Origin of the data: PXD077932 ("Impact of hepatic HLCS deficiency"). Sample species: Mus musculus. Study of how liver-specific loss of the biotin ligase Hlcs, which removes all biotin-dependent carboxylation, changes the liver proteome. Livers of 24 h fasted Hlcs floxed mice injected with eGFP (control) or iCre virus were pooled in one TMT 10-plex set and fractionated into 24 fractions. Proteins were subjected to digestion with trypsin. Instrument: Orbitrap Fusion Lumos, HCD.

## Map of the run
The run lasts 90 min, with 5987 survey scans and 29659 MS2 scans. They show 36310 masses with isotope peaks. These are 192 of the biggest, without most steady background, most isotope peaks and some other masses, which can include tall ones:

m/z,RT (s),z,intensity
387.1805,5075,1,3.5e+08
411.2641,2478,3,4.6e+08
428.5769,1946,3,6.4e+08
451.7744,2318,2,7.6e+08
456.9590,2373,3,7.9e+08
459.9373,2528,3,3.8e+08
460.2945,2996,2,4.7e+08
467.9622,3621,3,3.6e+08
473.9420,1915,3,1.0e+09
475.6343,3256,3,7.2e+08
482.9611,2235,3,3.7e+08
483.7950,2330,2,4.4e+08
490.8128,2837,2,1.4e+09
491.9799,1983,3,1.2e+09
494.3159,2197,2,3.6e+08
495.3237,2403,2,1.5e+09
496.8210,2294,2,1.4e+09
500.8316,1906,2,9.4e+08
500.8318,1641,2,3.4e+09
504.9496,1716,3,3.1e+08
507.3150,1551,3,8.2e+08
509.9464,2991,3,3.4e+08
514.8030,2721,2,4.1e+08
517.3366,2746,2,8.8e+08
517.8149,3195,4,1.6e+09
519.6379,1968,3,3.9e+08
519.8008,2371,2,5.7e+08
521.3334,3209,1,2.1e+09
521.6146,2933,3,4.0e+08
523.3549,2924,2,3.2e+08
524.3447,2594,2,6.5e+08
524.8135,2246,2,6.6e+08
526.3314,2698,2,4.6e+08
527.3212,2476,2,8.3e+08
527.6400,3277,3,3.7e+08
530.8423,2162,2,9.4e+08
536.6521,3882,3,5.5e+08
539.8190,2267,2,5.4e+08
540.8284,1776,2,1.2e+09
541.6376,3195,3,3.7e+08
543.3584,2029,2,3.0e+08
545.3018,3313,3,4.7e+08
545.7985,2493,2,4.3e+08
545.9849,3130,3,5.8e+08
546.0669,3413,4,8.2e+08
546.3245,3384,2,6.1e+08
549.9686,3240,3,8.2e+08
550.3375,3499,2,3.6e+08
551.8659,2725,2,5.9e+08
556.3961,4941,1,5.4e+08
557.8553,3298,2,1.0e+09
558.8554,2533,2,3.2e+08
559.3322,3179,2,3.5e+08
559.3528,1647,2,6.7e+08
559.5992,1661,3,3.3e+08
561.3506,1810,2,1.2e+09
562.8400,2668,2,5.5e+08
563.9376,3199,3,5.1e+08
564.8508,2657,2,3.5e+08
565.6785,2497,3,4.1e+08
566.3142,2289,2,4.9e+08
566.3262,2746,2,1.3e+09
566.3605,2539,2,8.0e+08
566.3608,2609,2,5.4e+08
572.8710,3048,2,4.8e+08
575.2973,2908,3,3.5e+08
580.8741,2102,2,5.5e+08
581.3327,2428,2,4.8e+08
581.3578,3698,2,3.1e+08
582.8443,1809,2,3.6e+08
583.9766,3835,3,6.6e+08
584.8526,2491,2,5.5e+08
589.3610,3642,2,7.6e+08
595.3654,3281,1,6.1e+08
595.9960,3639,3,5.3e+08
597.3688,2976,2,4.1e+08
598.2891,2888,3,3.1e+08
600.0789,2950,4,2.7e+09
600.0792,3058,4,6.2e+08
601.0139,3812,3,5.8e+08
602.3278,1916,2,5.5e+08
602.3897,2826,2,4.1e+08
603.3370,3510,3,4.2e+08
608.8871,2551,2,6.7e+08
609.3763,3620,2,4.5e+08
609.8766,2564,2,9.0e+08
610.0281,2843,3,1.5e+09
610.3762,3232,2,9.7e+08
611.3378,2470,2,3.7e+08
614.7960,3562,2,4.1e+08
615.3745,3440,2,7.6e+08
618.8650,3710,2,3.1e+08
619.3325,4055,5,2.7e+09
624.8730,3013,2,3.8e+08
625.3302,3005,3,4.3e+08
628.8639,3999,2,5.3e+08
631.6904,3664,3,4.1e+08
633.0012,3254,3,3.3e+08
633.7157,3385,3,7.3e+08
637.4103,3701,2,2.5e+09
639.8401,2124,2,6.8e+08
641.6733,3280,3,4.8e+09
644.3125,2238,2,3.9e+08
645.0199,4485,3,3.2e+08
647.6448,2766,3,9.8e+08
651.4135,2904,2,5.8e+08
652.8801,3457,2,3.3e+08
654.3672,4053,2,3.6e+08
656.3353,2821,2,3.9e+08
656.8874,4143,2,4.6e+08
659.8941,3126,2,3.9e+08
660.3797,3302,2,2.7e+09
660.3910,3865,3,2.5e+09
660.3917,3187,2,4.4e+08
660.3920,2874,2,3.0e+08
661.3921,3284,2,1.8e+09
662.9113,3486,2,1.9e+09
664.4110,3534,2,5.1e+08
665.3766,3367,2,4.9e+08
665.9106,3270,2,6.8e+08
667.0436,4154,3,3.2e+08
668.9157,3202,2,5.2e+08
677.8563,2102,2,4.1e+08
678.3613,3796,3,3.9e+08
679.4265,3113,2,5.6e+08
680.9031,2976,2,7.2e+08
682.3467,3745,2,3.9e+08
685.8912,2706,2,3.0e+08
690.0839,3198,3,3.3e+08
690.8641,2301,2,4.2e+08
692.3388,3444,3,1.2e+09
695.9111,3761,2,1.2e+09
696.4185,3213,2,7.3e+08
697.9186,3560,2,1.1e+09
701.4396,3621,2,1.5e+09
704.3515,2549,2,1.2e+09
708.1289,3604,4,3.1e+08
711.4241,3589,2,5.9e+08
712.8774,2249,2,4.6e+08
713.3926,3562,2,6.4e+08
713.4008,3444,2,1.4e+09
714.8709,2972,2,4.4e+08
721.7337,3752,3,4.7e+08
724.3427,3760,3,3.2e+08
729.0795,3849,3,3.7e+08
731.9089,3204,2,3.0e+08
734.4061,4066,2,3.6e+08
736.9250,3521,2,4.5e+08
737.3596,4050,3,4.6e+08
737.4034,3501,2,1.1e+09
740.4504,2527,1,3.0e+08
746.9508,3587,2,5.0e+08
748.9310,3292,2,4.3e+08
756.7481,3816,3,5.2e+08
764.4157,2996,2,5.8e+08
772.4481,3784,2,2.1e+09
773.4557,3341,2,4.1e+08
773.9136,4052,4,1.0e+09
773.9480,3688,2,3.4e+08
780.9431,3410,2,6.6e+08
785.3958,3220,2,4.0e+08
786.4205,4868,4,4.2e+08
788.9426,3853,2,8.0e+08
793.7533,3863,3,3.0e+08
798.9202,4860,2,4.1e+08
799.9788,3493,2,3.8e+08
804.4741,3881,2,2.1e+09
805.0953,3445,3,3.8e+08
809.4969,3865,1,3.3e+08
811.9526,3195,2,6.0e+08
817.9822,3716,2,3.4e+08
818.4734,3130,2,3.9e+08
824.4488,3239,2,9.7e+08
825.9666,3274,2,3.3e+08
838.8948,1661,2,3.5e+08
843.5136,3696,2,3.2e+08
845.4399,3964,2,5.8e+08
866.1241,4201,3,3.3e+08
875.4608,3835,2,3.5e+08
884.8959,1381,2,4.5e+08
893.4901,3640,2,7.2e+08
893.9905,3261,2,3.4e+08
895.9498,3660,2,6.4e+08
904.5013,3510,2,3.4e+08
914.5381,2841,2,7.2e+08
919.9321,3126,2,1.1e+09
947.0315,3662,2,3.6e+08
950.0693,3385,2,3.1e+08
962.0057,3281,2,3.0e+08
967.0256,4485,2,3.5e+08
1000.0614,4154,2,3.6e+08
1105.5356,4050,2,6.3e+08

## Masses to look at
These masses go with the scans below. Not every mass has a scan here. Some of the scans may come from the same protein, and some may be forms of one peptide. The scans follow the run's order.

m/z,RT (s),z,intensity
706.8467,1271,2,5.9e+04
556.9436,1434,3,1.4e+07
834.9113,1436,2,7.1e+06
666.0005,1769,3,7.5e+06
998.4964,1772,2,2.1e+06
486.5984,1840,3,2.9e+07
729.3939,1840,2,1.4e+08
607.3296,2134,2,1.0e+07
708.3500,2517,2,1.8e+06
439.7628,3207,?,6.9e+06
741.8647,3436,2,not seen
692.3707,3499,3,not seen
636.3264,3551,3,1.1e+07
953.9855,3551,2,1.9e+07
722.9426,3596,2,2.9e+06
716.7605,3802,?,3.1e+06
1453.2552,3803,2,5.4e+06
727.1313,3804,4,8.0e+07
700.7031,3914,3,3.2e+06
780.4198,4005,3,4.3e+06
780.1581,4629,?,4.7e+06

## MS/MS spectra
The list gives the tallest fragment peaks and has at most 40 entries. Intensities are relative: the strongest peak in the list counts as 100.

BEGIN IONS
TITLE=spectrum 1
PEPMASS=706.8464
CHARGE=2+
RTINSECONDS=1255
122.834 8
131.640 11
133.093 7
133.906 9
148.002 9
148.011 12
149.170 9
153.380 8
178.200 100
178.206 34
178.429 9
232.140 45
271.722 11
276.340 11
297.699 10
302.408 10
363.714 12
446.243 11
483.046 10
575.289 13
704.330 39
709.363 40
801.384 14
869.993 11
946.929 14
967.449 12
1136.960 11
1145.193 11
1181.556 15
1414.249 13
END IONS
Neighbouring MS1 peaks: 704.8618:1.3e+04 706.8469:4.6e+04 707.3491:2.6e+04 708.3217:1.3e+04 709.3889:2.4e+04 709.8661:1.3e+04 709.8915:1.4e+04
Best match: (tmt)-TDEEPPPADGR, 99%
From: Uncharacterized protein KIAA1143 homolog (Q8K039)
Fragment annotation:
m/z 232.14: y2
m/z 446.24: b2
m/z 575.29: b3
m/z 704.33: b4
m/z 709.36: y7
m/z 801.38: b5
m/z 967.45: y9
m/z 1181.56: b9

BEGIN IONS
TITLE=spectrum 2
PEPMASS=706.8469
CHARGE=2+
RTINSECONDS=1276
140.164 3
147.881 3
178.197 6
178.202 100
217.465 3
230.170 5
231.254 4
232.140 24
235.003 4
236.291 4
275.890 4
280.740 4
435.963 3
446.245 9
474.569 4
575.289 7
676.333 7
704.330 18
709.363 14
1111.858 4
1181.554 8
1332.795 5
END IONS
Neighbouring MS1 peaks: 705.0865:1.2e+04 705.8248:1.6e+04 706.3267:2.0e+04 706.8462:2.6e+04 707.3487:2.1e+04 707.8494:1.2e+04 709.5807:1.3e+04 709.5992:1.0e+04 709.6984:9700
The same precursor as scan 1 and at about the same time. The peaks in common include scan 1's b2, b3, b4, b9, y2 and y7.
Best match: (tmt)-TDEEPPPADGR, 90%
From: Uncharacterized protein KIAA1143 homolog (Q8K039)
Fragment annotation:
m/z 230.17: cleaved tag
m/z 232.14: y2
m/z 446.25: b2
m/z 575.29: b3
m/z 676.33: a4
m/z 704.33: b4
m/z 709.36: y7
m/z 1181.55: b9

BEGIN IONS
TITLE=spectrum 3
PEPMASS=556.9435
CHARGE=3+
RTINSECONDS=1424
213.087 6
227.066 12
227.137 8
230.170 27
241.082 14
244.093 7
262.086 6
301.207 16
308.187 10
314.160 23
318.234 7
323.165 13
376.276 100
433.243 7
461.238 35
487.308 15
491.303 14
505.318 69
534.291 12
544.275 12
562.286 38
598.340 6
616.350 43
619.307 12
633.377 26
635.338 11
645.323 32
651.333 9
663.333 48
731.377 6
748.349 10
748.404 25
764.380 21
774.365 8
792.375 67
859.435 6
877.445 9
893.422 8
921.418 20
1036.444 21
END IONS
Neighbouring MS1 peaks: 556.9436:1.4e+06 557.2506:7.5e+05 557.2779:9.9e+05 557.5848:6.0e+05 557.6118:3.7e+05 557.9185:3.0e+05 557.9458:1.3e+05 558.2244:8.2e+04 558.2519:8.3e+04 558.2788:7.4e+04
Best match: (tmt)-AC(cam)TTEEDQEK(tmt), 99%
From: GMP synthase [glutamine-hydrolyzing] (Gmps, Q3THK7)
Fragment annotation:
m/z 230.17: cleaved tag
m/z 244.09: internal DQ
m/z 262.09: internal C(cam)T
m/z 301.21: b1
m/z 308.19: y3-H2O(2+)
m/z 376.28: y1
m/z 433.24: a2
m/z 461.24: b2
m/z 487.31: y2-H2O
m/z 505.32: y2
m/z 534.29: a3
m/z 544.28: b3-H2O
m/z 562.29: b3
m/z 616.35: y3-NH3
m/z 633.38: y3
m/z 635.34: a4
m/z 645.32: b4-H2O
m/z 663.33: b4
m/z 731.38: y4-NH3
m/z 748.40: y4
m/z 764.38: a5
m/z 774.37: b5-H2O
m/z 792.38: b5
m/z 859.44: y5-H2O
m/z 877.45: y5
m/z 893.42: a6
m/z 921.42: b6
m/z 1036.44: b7

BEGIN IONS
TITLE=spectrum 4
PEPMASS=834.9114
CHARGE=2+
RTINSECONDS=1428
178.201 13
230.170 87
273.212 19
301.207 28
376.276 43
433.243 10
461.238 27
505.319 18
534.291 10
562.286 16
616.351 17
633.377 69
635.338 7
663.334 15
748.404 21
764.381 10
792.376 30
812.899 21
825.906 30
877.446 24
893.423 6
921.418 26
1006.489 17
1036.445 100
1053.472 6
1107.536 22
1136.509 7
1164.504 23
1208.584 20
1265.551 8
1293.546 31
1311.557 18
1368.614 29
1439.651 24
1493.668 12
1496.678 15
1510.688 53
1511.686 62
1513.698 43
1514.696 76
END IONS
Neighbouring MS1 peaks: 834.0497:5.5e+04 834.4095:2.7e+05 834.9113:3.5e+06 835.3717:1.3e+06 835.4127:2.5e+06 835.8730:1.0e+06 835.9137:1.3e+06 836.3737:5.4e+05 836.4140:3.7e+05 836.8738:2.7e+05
The same neutral mass as scan 3, at another charge and at about the same time. Shared peaks include scan 3's b5, b6, b7, y1, y2, y3, y4 and y5.
Best match: (tmt)-AC(cam)TTEEDQEK(tmt), 99%
From: GMP synthase [glutamine-hydrolyzing] (Gmps, Q3THK7)
Fragment annotation:
m/z 230.17: cleaved tag
m/z 273.21: a1
m/z 301.21: b1
m/z 376.28: y1
m/z 433.24: a2
m/z 461.24: b2
m/z 505.32: y2
m/z 534.29: a3
m/z 562.29: b3
m/z 616.35: y3-NH3
m/z 633.38: y3
m/z 635.34: a4
m/z 663.33: b4
m/z 748.40: y4
m/z 764.38: a5
m/z 792.38: b5
m/z 825.91: parent-H2O(2+)
m/z 877.45: y5
m/z 893.42: a6
m/z 921.42: b6
m/z 1006.49: y6
m/z 1036.45: b7
m/z 1107.54: y7
m/z 1136.51: a8
m/z 1164.50: b8
m/z 1208.58: y8
m/z 1265.55: a9
m/z 1293.55: b9
m/z 1368.61: y9

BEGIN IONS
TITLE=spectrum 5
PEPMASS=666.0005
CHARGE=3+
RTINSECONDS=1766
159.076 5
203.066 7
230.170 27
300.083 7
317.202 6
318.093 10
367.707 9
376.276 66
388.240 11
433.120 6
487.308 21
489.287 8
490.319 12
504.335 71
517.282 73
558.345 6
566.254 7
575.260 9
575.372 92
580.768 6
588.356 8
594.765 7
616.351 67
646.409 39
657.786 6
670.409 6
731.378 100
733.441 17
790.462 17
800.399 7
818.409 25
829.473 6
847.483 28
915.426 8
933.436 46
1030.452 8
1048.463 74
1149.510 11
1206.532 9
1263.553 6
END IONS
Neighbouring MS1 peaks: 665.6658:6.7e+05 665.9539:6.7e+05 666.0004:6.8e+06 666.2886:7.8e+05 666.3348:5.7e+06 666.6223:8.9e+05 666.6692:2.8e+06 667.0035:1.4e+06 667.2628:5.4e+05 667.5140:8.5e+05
Best match: (tmt)-SAEVDSDDTGGSAAQK(tmt), 99%
From: Kinesin-1 heavy chain (Kif5b, Q61768)
Fragment annotation:
m/z 159.08: internal TG
m/z 203.07: internal DS
m/z 230.17: cleaved tag
m/z 300.08: internal DSD-H2O
m/z 317.20: b1
m/z 318.09: internal DSD
m/z 376.28: y1
m/z 388.24: b2
m/z 433.12: internal DSDD
m/z 487.31: y2-NH3
m/z 489.29: a3
m/z 504.34: y2
m/z 517.28: b3
m/z 558.35: y3-NH3
m/z 575.37: y3
m/z 588.36: a4
m/z 616.35: b4
m/z 646.41: y4
m/z 731.38: b5
m/z 733.44: y5
m/z 790.46: y6
m/z 800.40: b6-H2O
m/z 818.41: b6
m/z 829.47: y7-H2O
m/z 847.48: y7
m/z 915.43: b7-H2O
m/z 933.44: b7
m/z 1030.45: b8-H2O
m/z 1048.46: b8
m/z 1149.51: b9
m/z 1206.53: b10
m/z 1263.55: b11

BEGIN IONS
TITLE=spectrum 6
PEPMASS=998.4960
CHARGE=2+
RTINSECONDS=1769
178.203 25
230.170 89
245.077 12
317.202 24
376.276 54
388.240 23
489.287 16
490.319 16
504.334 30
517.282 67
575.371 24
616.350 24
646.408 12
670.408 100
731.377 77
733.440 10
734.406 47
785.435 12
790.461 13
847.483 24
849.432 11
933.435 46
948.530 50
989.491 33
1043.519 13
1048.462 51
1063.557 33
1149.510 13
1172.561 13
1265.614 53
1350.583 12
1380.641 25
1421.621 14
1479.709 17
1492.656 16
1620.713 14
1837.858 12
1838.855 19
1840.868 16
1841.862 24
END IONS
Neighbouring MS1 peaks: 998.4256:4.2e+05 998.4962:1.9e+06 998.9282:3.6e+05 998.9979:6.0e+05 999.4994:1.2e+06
The same neutral mass as scan 5, in a different charge state and at about the same time. Shared peaks include that scan's b9, y1, y2, y3, y4, y5, y6 and y7.
Best match: (tmt)-SAEVDSDDTGGSAAQK(tmt), 99%
From: Kinesin-1 heavy chain (Kif5b, Q61768)
Fragment annotation:
m/z 230.17: cleaved tag
m/z 317.20: b1
m/z 376.28: y1
m/z 388.24: b2
m/z 489.29: a3
m/z 504.33: y2
m/z 517.28: b3
m/z 575.37: y3
m/z 616.35: b4
m/z 646.41: y4
m/z 731.38: b5
m/z 733.44: y5
m/z 790.46: y6
m/z 847.48: y7
m/z 933.44: b7
m/z 948.53: y8
m/z 989.49: parent-H2O(2+)
m/z 1048.46: b8
m/z 1063.56: y9
m/z 1149.51: b9
m/z 1265.61: y11
m/z 1350.58: b12
m/z 1380.64: y12
m/z 1421.62: b13
m/z 1479.71: y13
m/z 1492.66: b14
m/z 1620.71: b15

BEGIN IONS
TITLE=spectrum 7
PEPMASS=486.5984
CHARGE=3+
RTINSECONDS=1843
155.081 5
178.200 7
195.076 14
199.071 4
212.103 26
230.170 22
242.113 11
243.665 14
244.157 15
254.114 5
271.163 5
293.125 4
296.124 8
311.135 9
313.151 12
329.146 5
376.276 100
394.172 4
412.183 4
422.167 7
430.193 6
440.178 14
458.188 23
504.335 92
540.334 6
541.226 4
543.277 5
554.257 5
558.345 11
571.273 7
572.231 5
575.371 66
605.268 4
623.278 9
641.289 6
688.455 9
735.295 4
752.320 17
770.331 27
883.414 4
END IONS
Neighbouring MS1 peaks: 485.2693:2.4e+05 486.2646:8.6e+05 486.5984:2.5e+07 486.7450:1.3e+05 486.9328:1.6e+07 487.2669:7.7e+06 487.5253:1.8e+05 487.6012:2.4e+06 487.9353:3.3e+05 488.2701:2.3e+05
Best match: NPTPGSSELAQK(tmt), 98%
From: Arylacetamide deacetylase (Aadac, Q99PG0)
Fragment annotation:
m/z 155.08: internal PG
m/z 195.08: b2-NH3
m/z 212.10: b2
m/z 230.17: cleaved tag
m/z 242.11: internal PGS
m/z 244.16: y2-NH3(2+)
m/z 296.12: b3-NH3
m/z 313.15: b3
m/z 329.15: internal PGSS
m/z 376.28: y1
m/z 458.19: internal PGSSE
m/z 504.34: y2
m/z 554.26: b6
m/z 558.35: y3-NH3
m/z 571.27: internal PGSSEL
m/z 575.37: y3
m/z 623.28: b7-H2O
m/z 641.29: b7
m/z 688.46: y4
m/z 752.32: b8-H2O
m/z 770.33: b8
m/z 883.41: b9

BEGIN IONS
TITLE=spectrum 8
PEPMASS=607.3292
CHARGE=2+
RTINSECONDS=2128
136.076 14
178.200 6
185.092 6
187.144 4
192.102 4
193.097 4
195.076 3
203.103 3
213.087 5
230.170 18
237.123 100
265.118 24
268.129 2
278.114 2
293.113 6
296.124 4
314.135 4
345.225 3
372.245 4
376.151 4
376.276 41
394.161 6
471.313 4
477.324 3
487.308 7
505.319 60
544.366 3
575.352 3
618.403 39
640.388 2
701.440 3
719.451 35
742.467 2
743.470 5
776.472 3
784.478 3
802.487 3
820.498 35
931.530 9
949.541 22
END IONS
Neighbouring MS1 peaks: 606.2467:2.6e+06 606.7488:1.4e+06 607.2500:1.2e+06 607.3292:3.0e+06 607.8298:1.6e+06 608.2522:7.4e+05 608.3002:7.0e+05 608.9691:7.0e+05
Best match: TYETTLEK(tmt), 99%
From: Albumin (ALB, P02768, Homo sapiens), a common contaminant
Fragment annotation:
m/z 136.08: immonium Y
m/z 185.09: internal TT-H2O
m/z 203.10: internal TT
m/z 230.17: cleaved tag
m/z 237.12: a2
m/z 265.12: b2
m/z 293.11: internal YE
m/z 376.15: b3-H2O
m/z 376.28: y1
m/z 394.16: b3
m/z 487.31: y2-H2O
m/z 505.32: y2
m/z 618.40: y3
m/z 701.44: y4-H2O
m/z 719.45: y4
m/z 802.49: y5-H2O
m/z 820.50: y5
m/z 931.53: y6-H2O
m/z 949.54: y6

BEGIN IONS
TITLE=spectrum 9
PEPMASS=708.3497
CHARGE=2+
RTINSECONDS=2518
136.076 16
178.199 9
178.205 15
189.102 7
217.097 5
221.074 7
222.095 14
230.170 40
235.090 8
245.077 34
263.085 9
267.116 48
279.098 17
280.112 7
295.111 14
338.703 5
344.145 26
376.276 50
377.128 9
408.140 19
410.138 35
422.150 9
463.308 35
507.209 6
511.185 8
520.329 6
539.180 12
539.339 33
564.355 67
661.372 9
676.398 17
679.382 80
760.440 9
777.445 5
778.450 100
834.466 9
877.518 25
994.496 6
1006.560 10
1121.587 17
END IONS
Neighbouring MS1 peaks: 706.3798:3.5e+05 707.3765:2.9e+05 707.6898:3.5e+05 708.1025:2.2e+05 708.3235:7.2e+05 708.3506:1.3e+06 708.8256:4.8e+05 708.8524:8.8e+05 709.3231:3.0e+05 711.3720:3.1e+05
Best match: MYDEVVDTSK(tmt), 99%
From: Acetoacetyl-CoA synthetase (Aacs, Q9D2R0)
Fragment annotation:
m/z 136.08: immonium Y
m/z 230.17: cleaved tag
m/z 245.08: internal DE
m/z 267.12: a2
m/z 279.10: internal YD
m/z 295.11: b2
m/z 344.15: internal DEV
m/z 376.28: y1
m/z 408.14: internal YDE
m/z 410.14: b3
m/z 463.31: y2
m/z 507.21: internal YDEV
m/z 511.19: a4
m/z 539.18: b4
m/z 564.36: y3
m/z 661.37: y4-H2O
m/z 679.38: y4
m/z 760.44: y5-H2O
m/z 778.45: y5
m/z 877.52: y6
m/z 1006.56: y7
m/z 1121.59: y8

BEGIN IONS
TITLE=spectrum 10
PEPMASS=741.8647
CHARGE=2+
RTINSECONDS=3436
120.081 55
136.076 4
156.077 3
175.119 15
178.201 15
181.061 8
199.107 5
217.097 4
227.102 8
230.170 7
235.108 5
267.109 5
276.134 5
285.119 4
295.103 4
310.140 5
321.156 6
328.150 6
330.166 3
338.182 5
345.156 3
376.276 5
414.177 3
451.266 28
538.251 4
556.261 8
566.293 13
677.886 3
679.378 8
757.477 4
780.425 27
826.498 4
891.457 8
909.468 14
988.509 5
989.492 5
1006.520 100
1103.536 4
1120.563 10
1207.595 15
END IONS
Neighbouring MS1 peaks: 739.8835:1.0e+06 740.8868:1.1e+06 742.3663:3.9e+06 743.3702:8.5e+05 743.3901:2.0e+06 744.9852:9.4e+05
Best match: GAFSNPETLDLYR, 99%
From: Acetoacetyl-CoA synthetase (Aacs, Q9D2R0)
Fragment annotation:
m/z 120.08: immonium F
m/z 136.08: immonium Y
m/z 175.12: y1
m/z 199.11: internal PE-CO
m/z 217.10: internal FS-H2O
m/z 227.10: internal PE
m/z 235.11: internal FS
m/z 276.13: b3
m/z 310.14: internal PET-H2O
m/z 321.16: y2-NH3
m/z 328.15: internal PET
m/z 330.17: internal TLD
m/z 338.18: y2
m/z 345.16: b4-H2O
m/z 451.27: y3
m/z 556.26: internal PETLD
m/z 566.29: y4
m/z 679.38: y5
m/z 780.43: y6
m/z 891.46: y7-H2O
m/z 909.47: y7
m/z 988.51: y8-H2O
m/z 989.49: y8-NH3
m/z 1006.52: y8
m/z 1103.54: y9-NH3
m/z 1120.56: y9
m/z 1207.60: y10

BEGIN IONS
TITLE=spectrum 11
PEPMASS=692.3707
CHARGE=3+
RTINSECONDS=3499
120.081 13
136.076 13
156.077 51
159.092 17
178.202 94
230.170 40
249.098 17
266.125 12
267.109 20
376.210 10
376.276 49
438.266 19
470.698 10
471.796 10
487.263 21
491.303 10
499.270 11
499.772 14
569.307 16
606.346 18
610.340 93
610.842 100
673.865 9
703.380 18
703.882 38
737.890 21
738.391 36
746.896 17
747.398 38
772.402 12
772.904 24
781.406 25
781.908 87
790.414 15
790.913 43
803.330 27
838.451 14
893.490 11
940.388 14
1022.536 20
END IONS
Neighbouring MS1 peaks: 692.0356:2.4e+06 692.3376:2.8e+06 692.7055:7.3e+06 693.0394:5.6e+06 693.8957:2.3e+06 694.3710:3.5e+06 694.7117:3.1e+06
Best match: (tmt)-K(tmt)EPGAYDWSSIVQH, 75%
From: Indolethylamine N-methyltransferase (Inmt, P40936), if the peptide is right
Fragment annotation:
m/z 136.08: immonium Y
m/z 156.08: y1
m/z 159.09: immonium W
m/z 230.17: cleaved tag
m/z 266.13: y2-H2O
m/z 267.11: y2-NH3
m/z 610.34: b7(2+)
m/z 610.84: b7(2+) 13C
m/z 703.38: b8(2+)
m/z 737.89: b9-H2O(2+)
m/z 738.39: b9-H2O(2+) 13C
m/z 746.90: b9(2+)
m/z 781.41: b10-H2O(2+)
m/z 790.41: b10(2+)

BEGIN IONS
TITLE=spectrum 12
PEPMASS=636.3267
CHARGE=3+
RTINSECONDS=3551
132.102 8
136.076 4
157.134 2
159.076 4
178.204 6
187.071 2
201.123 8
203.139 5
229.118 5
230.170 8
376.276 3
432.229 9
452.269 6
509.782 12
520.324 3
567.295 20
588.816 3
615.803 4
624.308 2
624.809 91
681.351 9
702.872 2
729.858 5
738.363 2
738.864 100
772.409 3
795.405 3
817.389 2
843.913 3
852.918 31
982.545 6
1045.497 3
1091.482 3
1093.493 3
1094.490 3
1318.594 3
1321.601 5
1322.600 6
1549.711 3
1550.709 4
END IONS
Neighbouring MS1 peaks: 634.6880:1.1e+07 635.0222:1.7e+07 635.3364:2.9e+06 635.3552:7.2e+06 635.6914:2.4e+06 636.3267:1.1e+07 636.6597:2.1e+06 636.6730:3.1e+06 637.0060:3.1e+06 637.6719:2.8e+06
Best match: (tmt)-SDNK(tmt)DDDIDIDAI, 99%
From: Eukaryotic translation initiation factor 5 (Eif5, P59325)
Fragment annotation:
m/z 132.10: y1
m/z 159.08: internal DA-CO
m/z 187.07: internal DA
m/z 201.12: internal DI-CO
m/z 203.14: y2
m/z 229.12: internal DI
m/z 230.17: cleaved tag
m/z 432.23: b2
m/z 452.27: b4(2+)
m/z 509.78: b5(2+)
m/z 567.30: b6(2+)
m/z 615.80: b7-H2O(2+)
m/z 624.81: b7(2+)
m/z 681.35: b8(2+)
m/z 729.86: b9-H2O(2+)
m/z 738.86: b9(2+)
m/z 795.41: b10(2+)
m/z 843.91: b11-H2O(2+)
m/z 852.92: b11(2+)

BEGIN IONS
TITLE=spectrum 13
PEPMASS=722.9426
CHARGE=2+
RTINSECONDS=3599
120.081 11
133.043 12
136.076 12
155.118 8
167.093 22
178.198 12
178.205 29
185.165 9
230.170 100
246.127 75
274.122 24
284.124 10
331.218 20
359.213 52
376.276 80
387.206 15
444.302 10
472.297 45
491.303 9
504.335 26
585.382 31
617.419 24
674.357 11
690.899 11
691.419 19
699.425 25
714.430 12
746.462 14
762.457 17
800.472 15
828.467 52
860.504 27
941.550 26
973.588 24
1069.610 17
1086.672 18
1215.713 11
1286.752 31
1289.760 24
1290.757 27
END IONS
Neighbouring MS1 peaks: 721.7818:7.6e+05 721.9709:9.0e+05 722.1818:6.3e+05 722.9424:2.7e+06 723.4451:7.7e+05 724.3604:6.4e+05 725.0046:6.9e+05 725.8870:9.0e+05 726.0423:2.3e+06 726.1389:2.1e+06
Best match: (tmt)-ELLNELQK(tmt), 99%
From: tRNA pseudouridine synthase Pus10 (Pus10, Q9D3U0)
Fragment annotation:
m/z 230.17: cleaved tag
m/z 331.22: a1
m/z 359.21: b1
m/z 376.28: y1
m/z 444.30: a2
m/z 472.30: b2
m/z 504.34: y2
m/z 585.38: b3
m/z 617.42: y3
m/z 699.43: b4
m/z 714.43: parent-NH3(2+)
m/z 746.46: y4
m/z 800.47: a5
m/z 828.47: b5
m/z 860.50: y5
m/z 941.55: b6
m/z 973.59: y6
m/z 1069.61: b7
m/z 1086.67: y7

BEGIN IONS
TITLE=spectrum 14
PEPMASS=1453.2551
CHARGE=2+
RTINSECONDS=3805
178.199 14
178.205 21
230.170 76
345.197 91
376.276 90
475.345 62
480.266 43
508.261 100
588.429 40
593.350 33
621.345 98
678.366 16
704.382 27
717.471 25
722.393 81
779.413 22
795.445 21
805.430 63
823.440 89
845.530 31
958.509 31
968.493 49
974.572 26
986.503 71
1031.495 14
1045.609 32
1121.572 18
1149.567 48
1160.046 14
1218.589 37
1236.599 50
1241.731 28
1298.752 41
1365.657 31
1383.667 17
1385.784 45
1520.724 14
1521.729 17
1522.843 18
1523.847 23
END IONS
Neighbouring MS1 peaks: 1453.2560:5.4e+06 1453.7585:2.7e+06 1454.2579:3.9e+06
Best match: (tmt)-DYLTTYYSFHSGPVAEQEIVK(tmt), 99%
From: Indolethylamine N-methyltransferase (Inmt, P40936)
Fragment annotation:
m/z 230.17: cleaved tag
m/z 345.20: b1
m/z 376.28: y1
m/z 475.35: y2
m/z 480.27: a2
m/z 508.26: b2
m/z 588.43: y3
m/z 593.35: a3
m/z 621.35: b3
m/z 704.38: b4-H2O
m/z 717.47: y4
m/z 722.39: b4
m/z 795.45: a5
m/z 805.43: b5-H2O
m/z 823.44: b5
m/z 845.53: y5
m/z 958.51: a6
m/z 968.49: b6-H2O
m/z 974.57: y6
m/z 986.50: b6
m/z 1045.61: y7
m/z 1121.57: a7
m/z 1149.57: b7
m/z 1218.59: b8-H2O
m/z 1236.60: b8
m/z 1241.73: y9
m/z 1298.75: y10
m/z 1365.66: b9-H2O
m/z 1383.67: b9
m/z 1385.78: y11
m/z 1520.72: b10
m/z 1521.73: b10 13C
m/z 1522.84: y12
m/z 1523.85: y12 13C

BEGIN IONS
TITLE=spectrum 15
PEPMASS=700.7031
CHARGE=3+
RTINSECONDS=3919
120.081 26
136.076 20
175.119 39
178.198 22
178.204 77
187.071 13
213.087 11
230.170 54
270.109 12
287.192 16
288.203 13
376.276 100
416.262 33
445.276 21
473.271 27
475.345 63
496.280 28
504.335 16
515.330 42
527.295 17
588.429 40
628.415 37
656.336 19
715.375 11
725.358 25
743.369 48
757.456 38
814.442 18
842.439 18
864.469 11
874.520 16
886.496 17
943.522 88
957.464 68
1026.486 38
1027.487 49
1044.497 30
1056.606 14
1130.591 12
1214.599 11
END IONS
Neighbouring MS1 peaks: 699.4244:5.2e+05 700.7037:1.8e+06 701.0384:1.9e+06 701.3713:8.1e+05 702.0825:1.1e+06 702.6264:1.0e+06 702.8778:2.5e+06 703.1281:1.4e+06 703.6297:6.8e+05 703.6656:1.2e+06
Best match: RQLEESVDSLGEELVQLR, 99%
From: Kinesin-1 heavy chain (Kif5b, Q61768)
Fragment annotation:
m/z 175.12: y1
m/z 187.07: internal GE
m/z 288.20: y2
m/z 416.26: y3
m/z 515.33: y4
m/z 527.30: b4
m/z 628.42: y5
m/z 656.34: b5
m/z 715.38: a6
m/z 725.36: b6-H2O
m/z 743.37: b6
m/z 757.46: y6
m/z 814.44: a7
m/z 842.44: b7
m/z 886.50: y7
m/z 943.52: y8
m/z 957.46: b8
m/z 1026.49: b9-H2O
m/z 1027.49: b9-H2O 13C
m/z 1044.50: b9
m/z 1056.61: y9
m/z 1214.60: b11

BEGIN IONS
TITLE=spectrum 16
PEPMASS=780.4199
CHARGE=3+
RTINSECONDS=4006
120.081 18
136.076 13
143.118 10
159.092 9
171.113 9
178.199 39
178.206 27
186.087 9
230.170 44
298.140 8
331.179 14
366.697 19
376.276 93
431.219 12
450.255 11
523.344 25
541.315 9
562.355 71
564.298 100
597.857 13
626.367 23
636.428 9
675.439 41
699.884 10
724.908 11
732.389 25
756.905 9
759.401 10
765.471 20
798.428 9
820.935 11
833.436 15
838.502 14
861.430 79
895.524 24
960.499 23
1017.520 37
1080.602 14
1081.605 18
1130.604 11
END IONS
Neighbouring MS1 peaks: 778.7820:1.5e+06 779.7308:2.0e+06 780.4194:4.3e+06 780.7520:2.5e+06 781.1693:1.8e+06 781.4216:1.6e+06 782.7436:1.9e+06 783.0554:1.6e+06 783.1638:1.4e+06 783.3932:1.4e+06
Best match: (tmt)-GYNPAEVGLEGQGYLWK(tmt), 99%
From: Translation initiation factor eIF2B subunit epsilon (Eif2b5, Q8CHW4)
Fragment annotation:
m/z 136.08: immonium Y
m/z 143.12: internal GL-CO
m/z 159.09: immonium W
m/z 171.11: internal GL
m/z 186.09: internal GQ
m/z 230.17: cleaved tag
m/z 298.14: internal PAE
m/z 376.28: y1
m/z 450.26: b2
m/z 562.36: y2
m/z 564.30: b3
m/z 675.44: y3
m/z 732.39: b5
m/z 833.44: a6
m/z 838.50: y4
m/z 861.43: b6
m/z 895.52: y5
m/z 960.50: b7
m/z 1017.52: b8
m/z 1080.60: y7
m/z 1081.61: y7 13C
m/z 1130.60: b9

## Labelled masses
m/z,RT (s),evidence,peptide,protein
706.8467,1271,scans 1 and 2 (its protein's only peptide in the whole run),(tmt)-TDEEPPPADGR,Uncharacterized protein KIAA1143 homolog (Q8K039) (rests on one peptide)
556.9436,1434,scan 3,(tmt)-AC(cam)TTEEDQEK(tmt),Gmps
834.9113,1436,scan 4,(tmt)-AC(cam)TTEEDQEK(tmt),Gmps
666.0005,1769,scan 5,(tmt)-SAEVDSDDTGGSAAQK(tmt),Kif5b
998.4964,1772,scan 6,(tmt)-SAEVDSDDTGGSAAQK(tmt),Kif5b
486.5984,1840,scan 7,NPTPGSSELAQK(tmt),Aadac
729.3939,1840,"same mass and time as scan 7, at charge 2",NPTPGSSELAQK(tmt),Aadac
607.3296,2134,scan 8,TYETTLEK(tmt),"ALB of Homo sapiens, a contaminant"
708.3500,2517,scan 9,MYDEVVDTSK(tmt),Aacs
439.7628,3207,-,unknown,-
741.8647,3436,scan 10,GAFSNPETLDLYR,Aacs
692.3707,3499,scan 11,(tmt)-K(tmt)EPGAYDWSSIVQH (uncertain),"Inmt, if the peptide is right"
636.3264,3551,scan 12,(tmt)-SDNK(tmt)DDDIDIDAI,Eif5
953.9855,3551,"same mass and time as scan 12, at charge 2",(tmt)-SDNK(tmt)DDDIDIDAI,Eif5
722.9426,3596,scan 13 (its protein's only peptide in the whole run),(tmt)-ELLNELQK(tmt),Pus10 (rests on one peptide)
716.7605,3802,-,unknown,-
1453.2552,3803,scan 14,(tmt)-DYLTTYYSFHSGPVAEQEIVK(tmt),Inmt
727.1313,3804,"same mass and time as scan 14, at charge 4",(tmt)-DYLTTYYSFHSGPVAEQEIVK(tmt),Inmt
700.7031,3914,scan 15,RQLEESVDSLGEELVQLR,Kif5b
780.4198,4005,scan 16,(tmt)-GYNPAEVGLEGQGYLWK(tmt),Eif2b5
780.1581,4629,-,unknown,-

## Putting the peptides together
- Scans 5, 6 and 15: 2 peptides of Kinesin-1 heavy chain (Kif5b, Q61768). These scans cover residues 658-675 and 814-829 of its 963 residues.
- Scans 9 and 10: 2 peptides of Acetoacetyl-CoA synthetase (Aacs, Q9D2R0). These scans cover residues 76-85 and 652-664 of its 672 residues.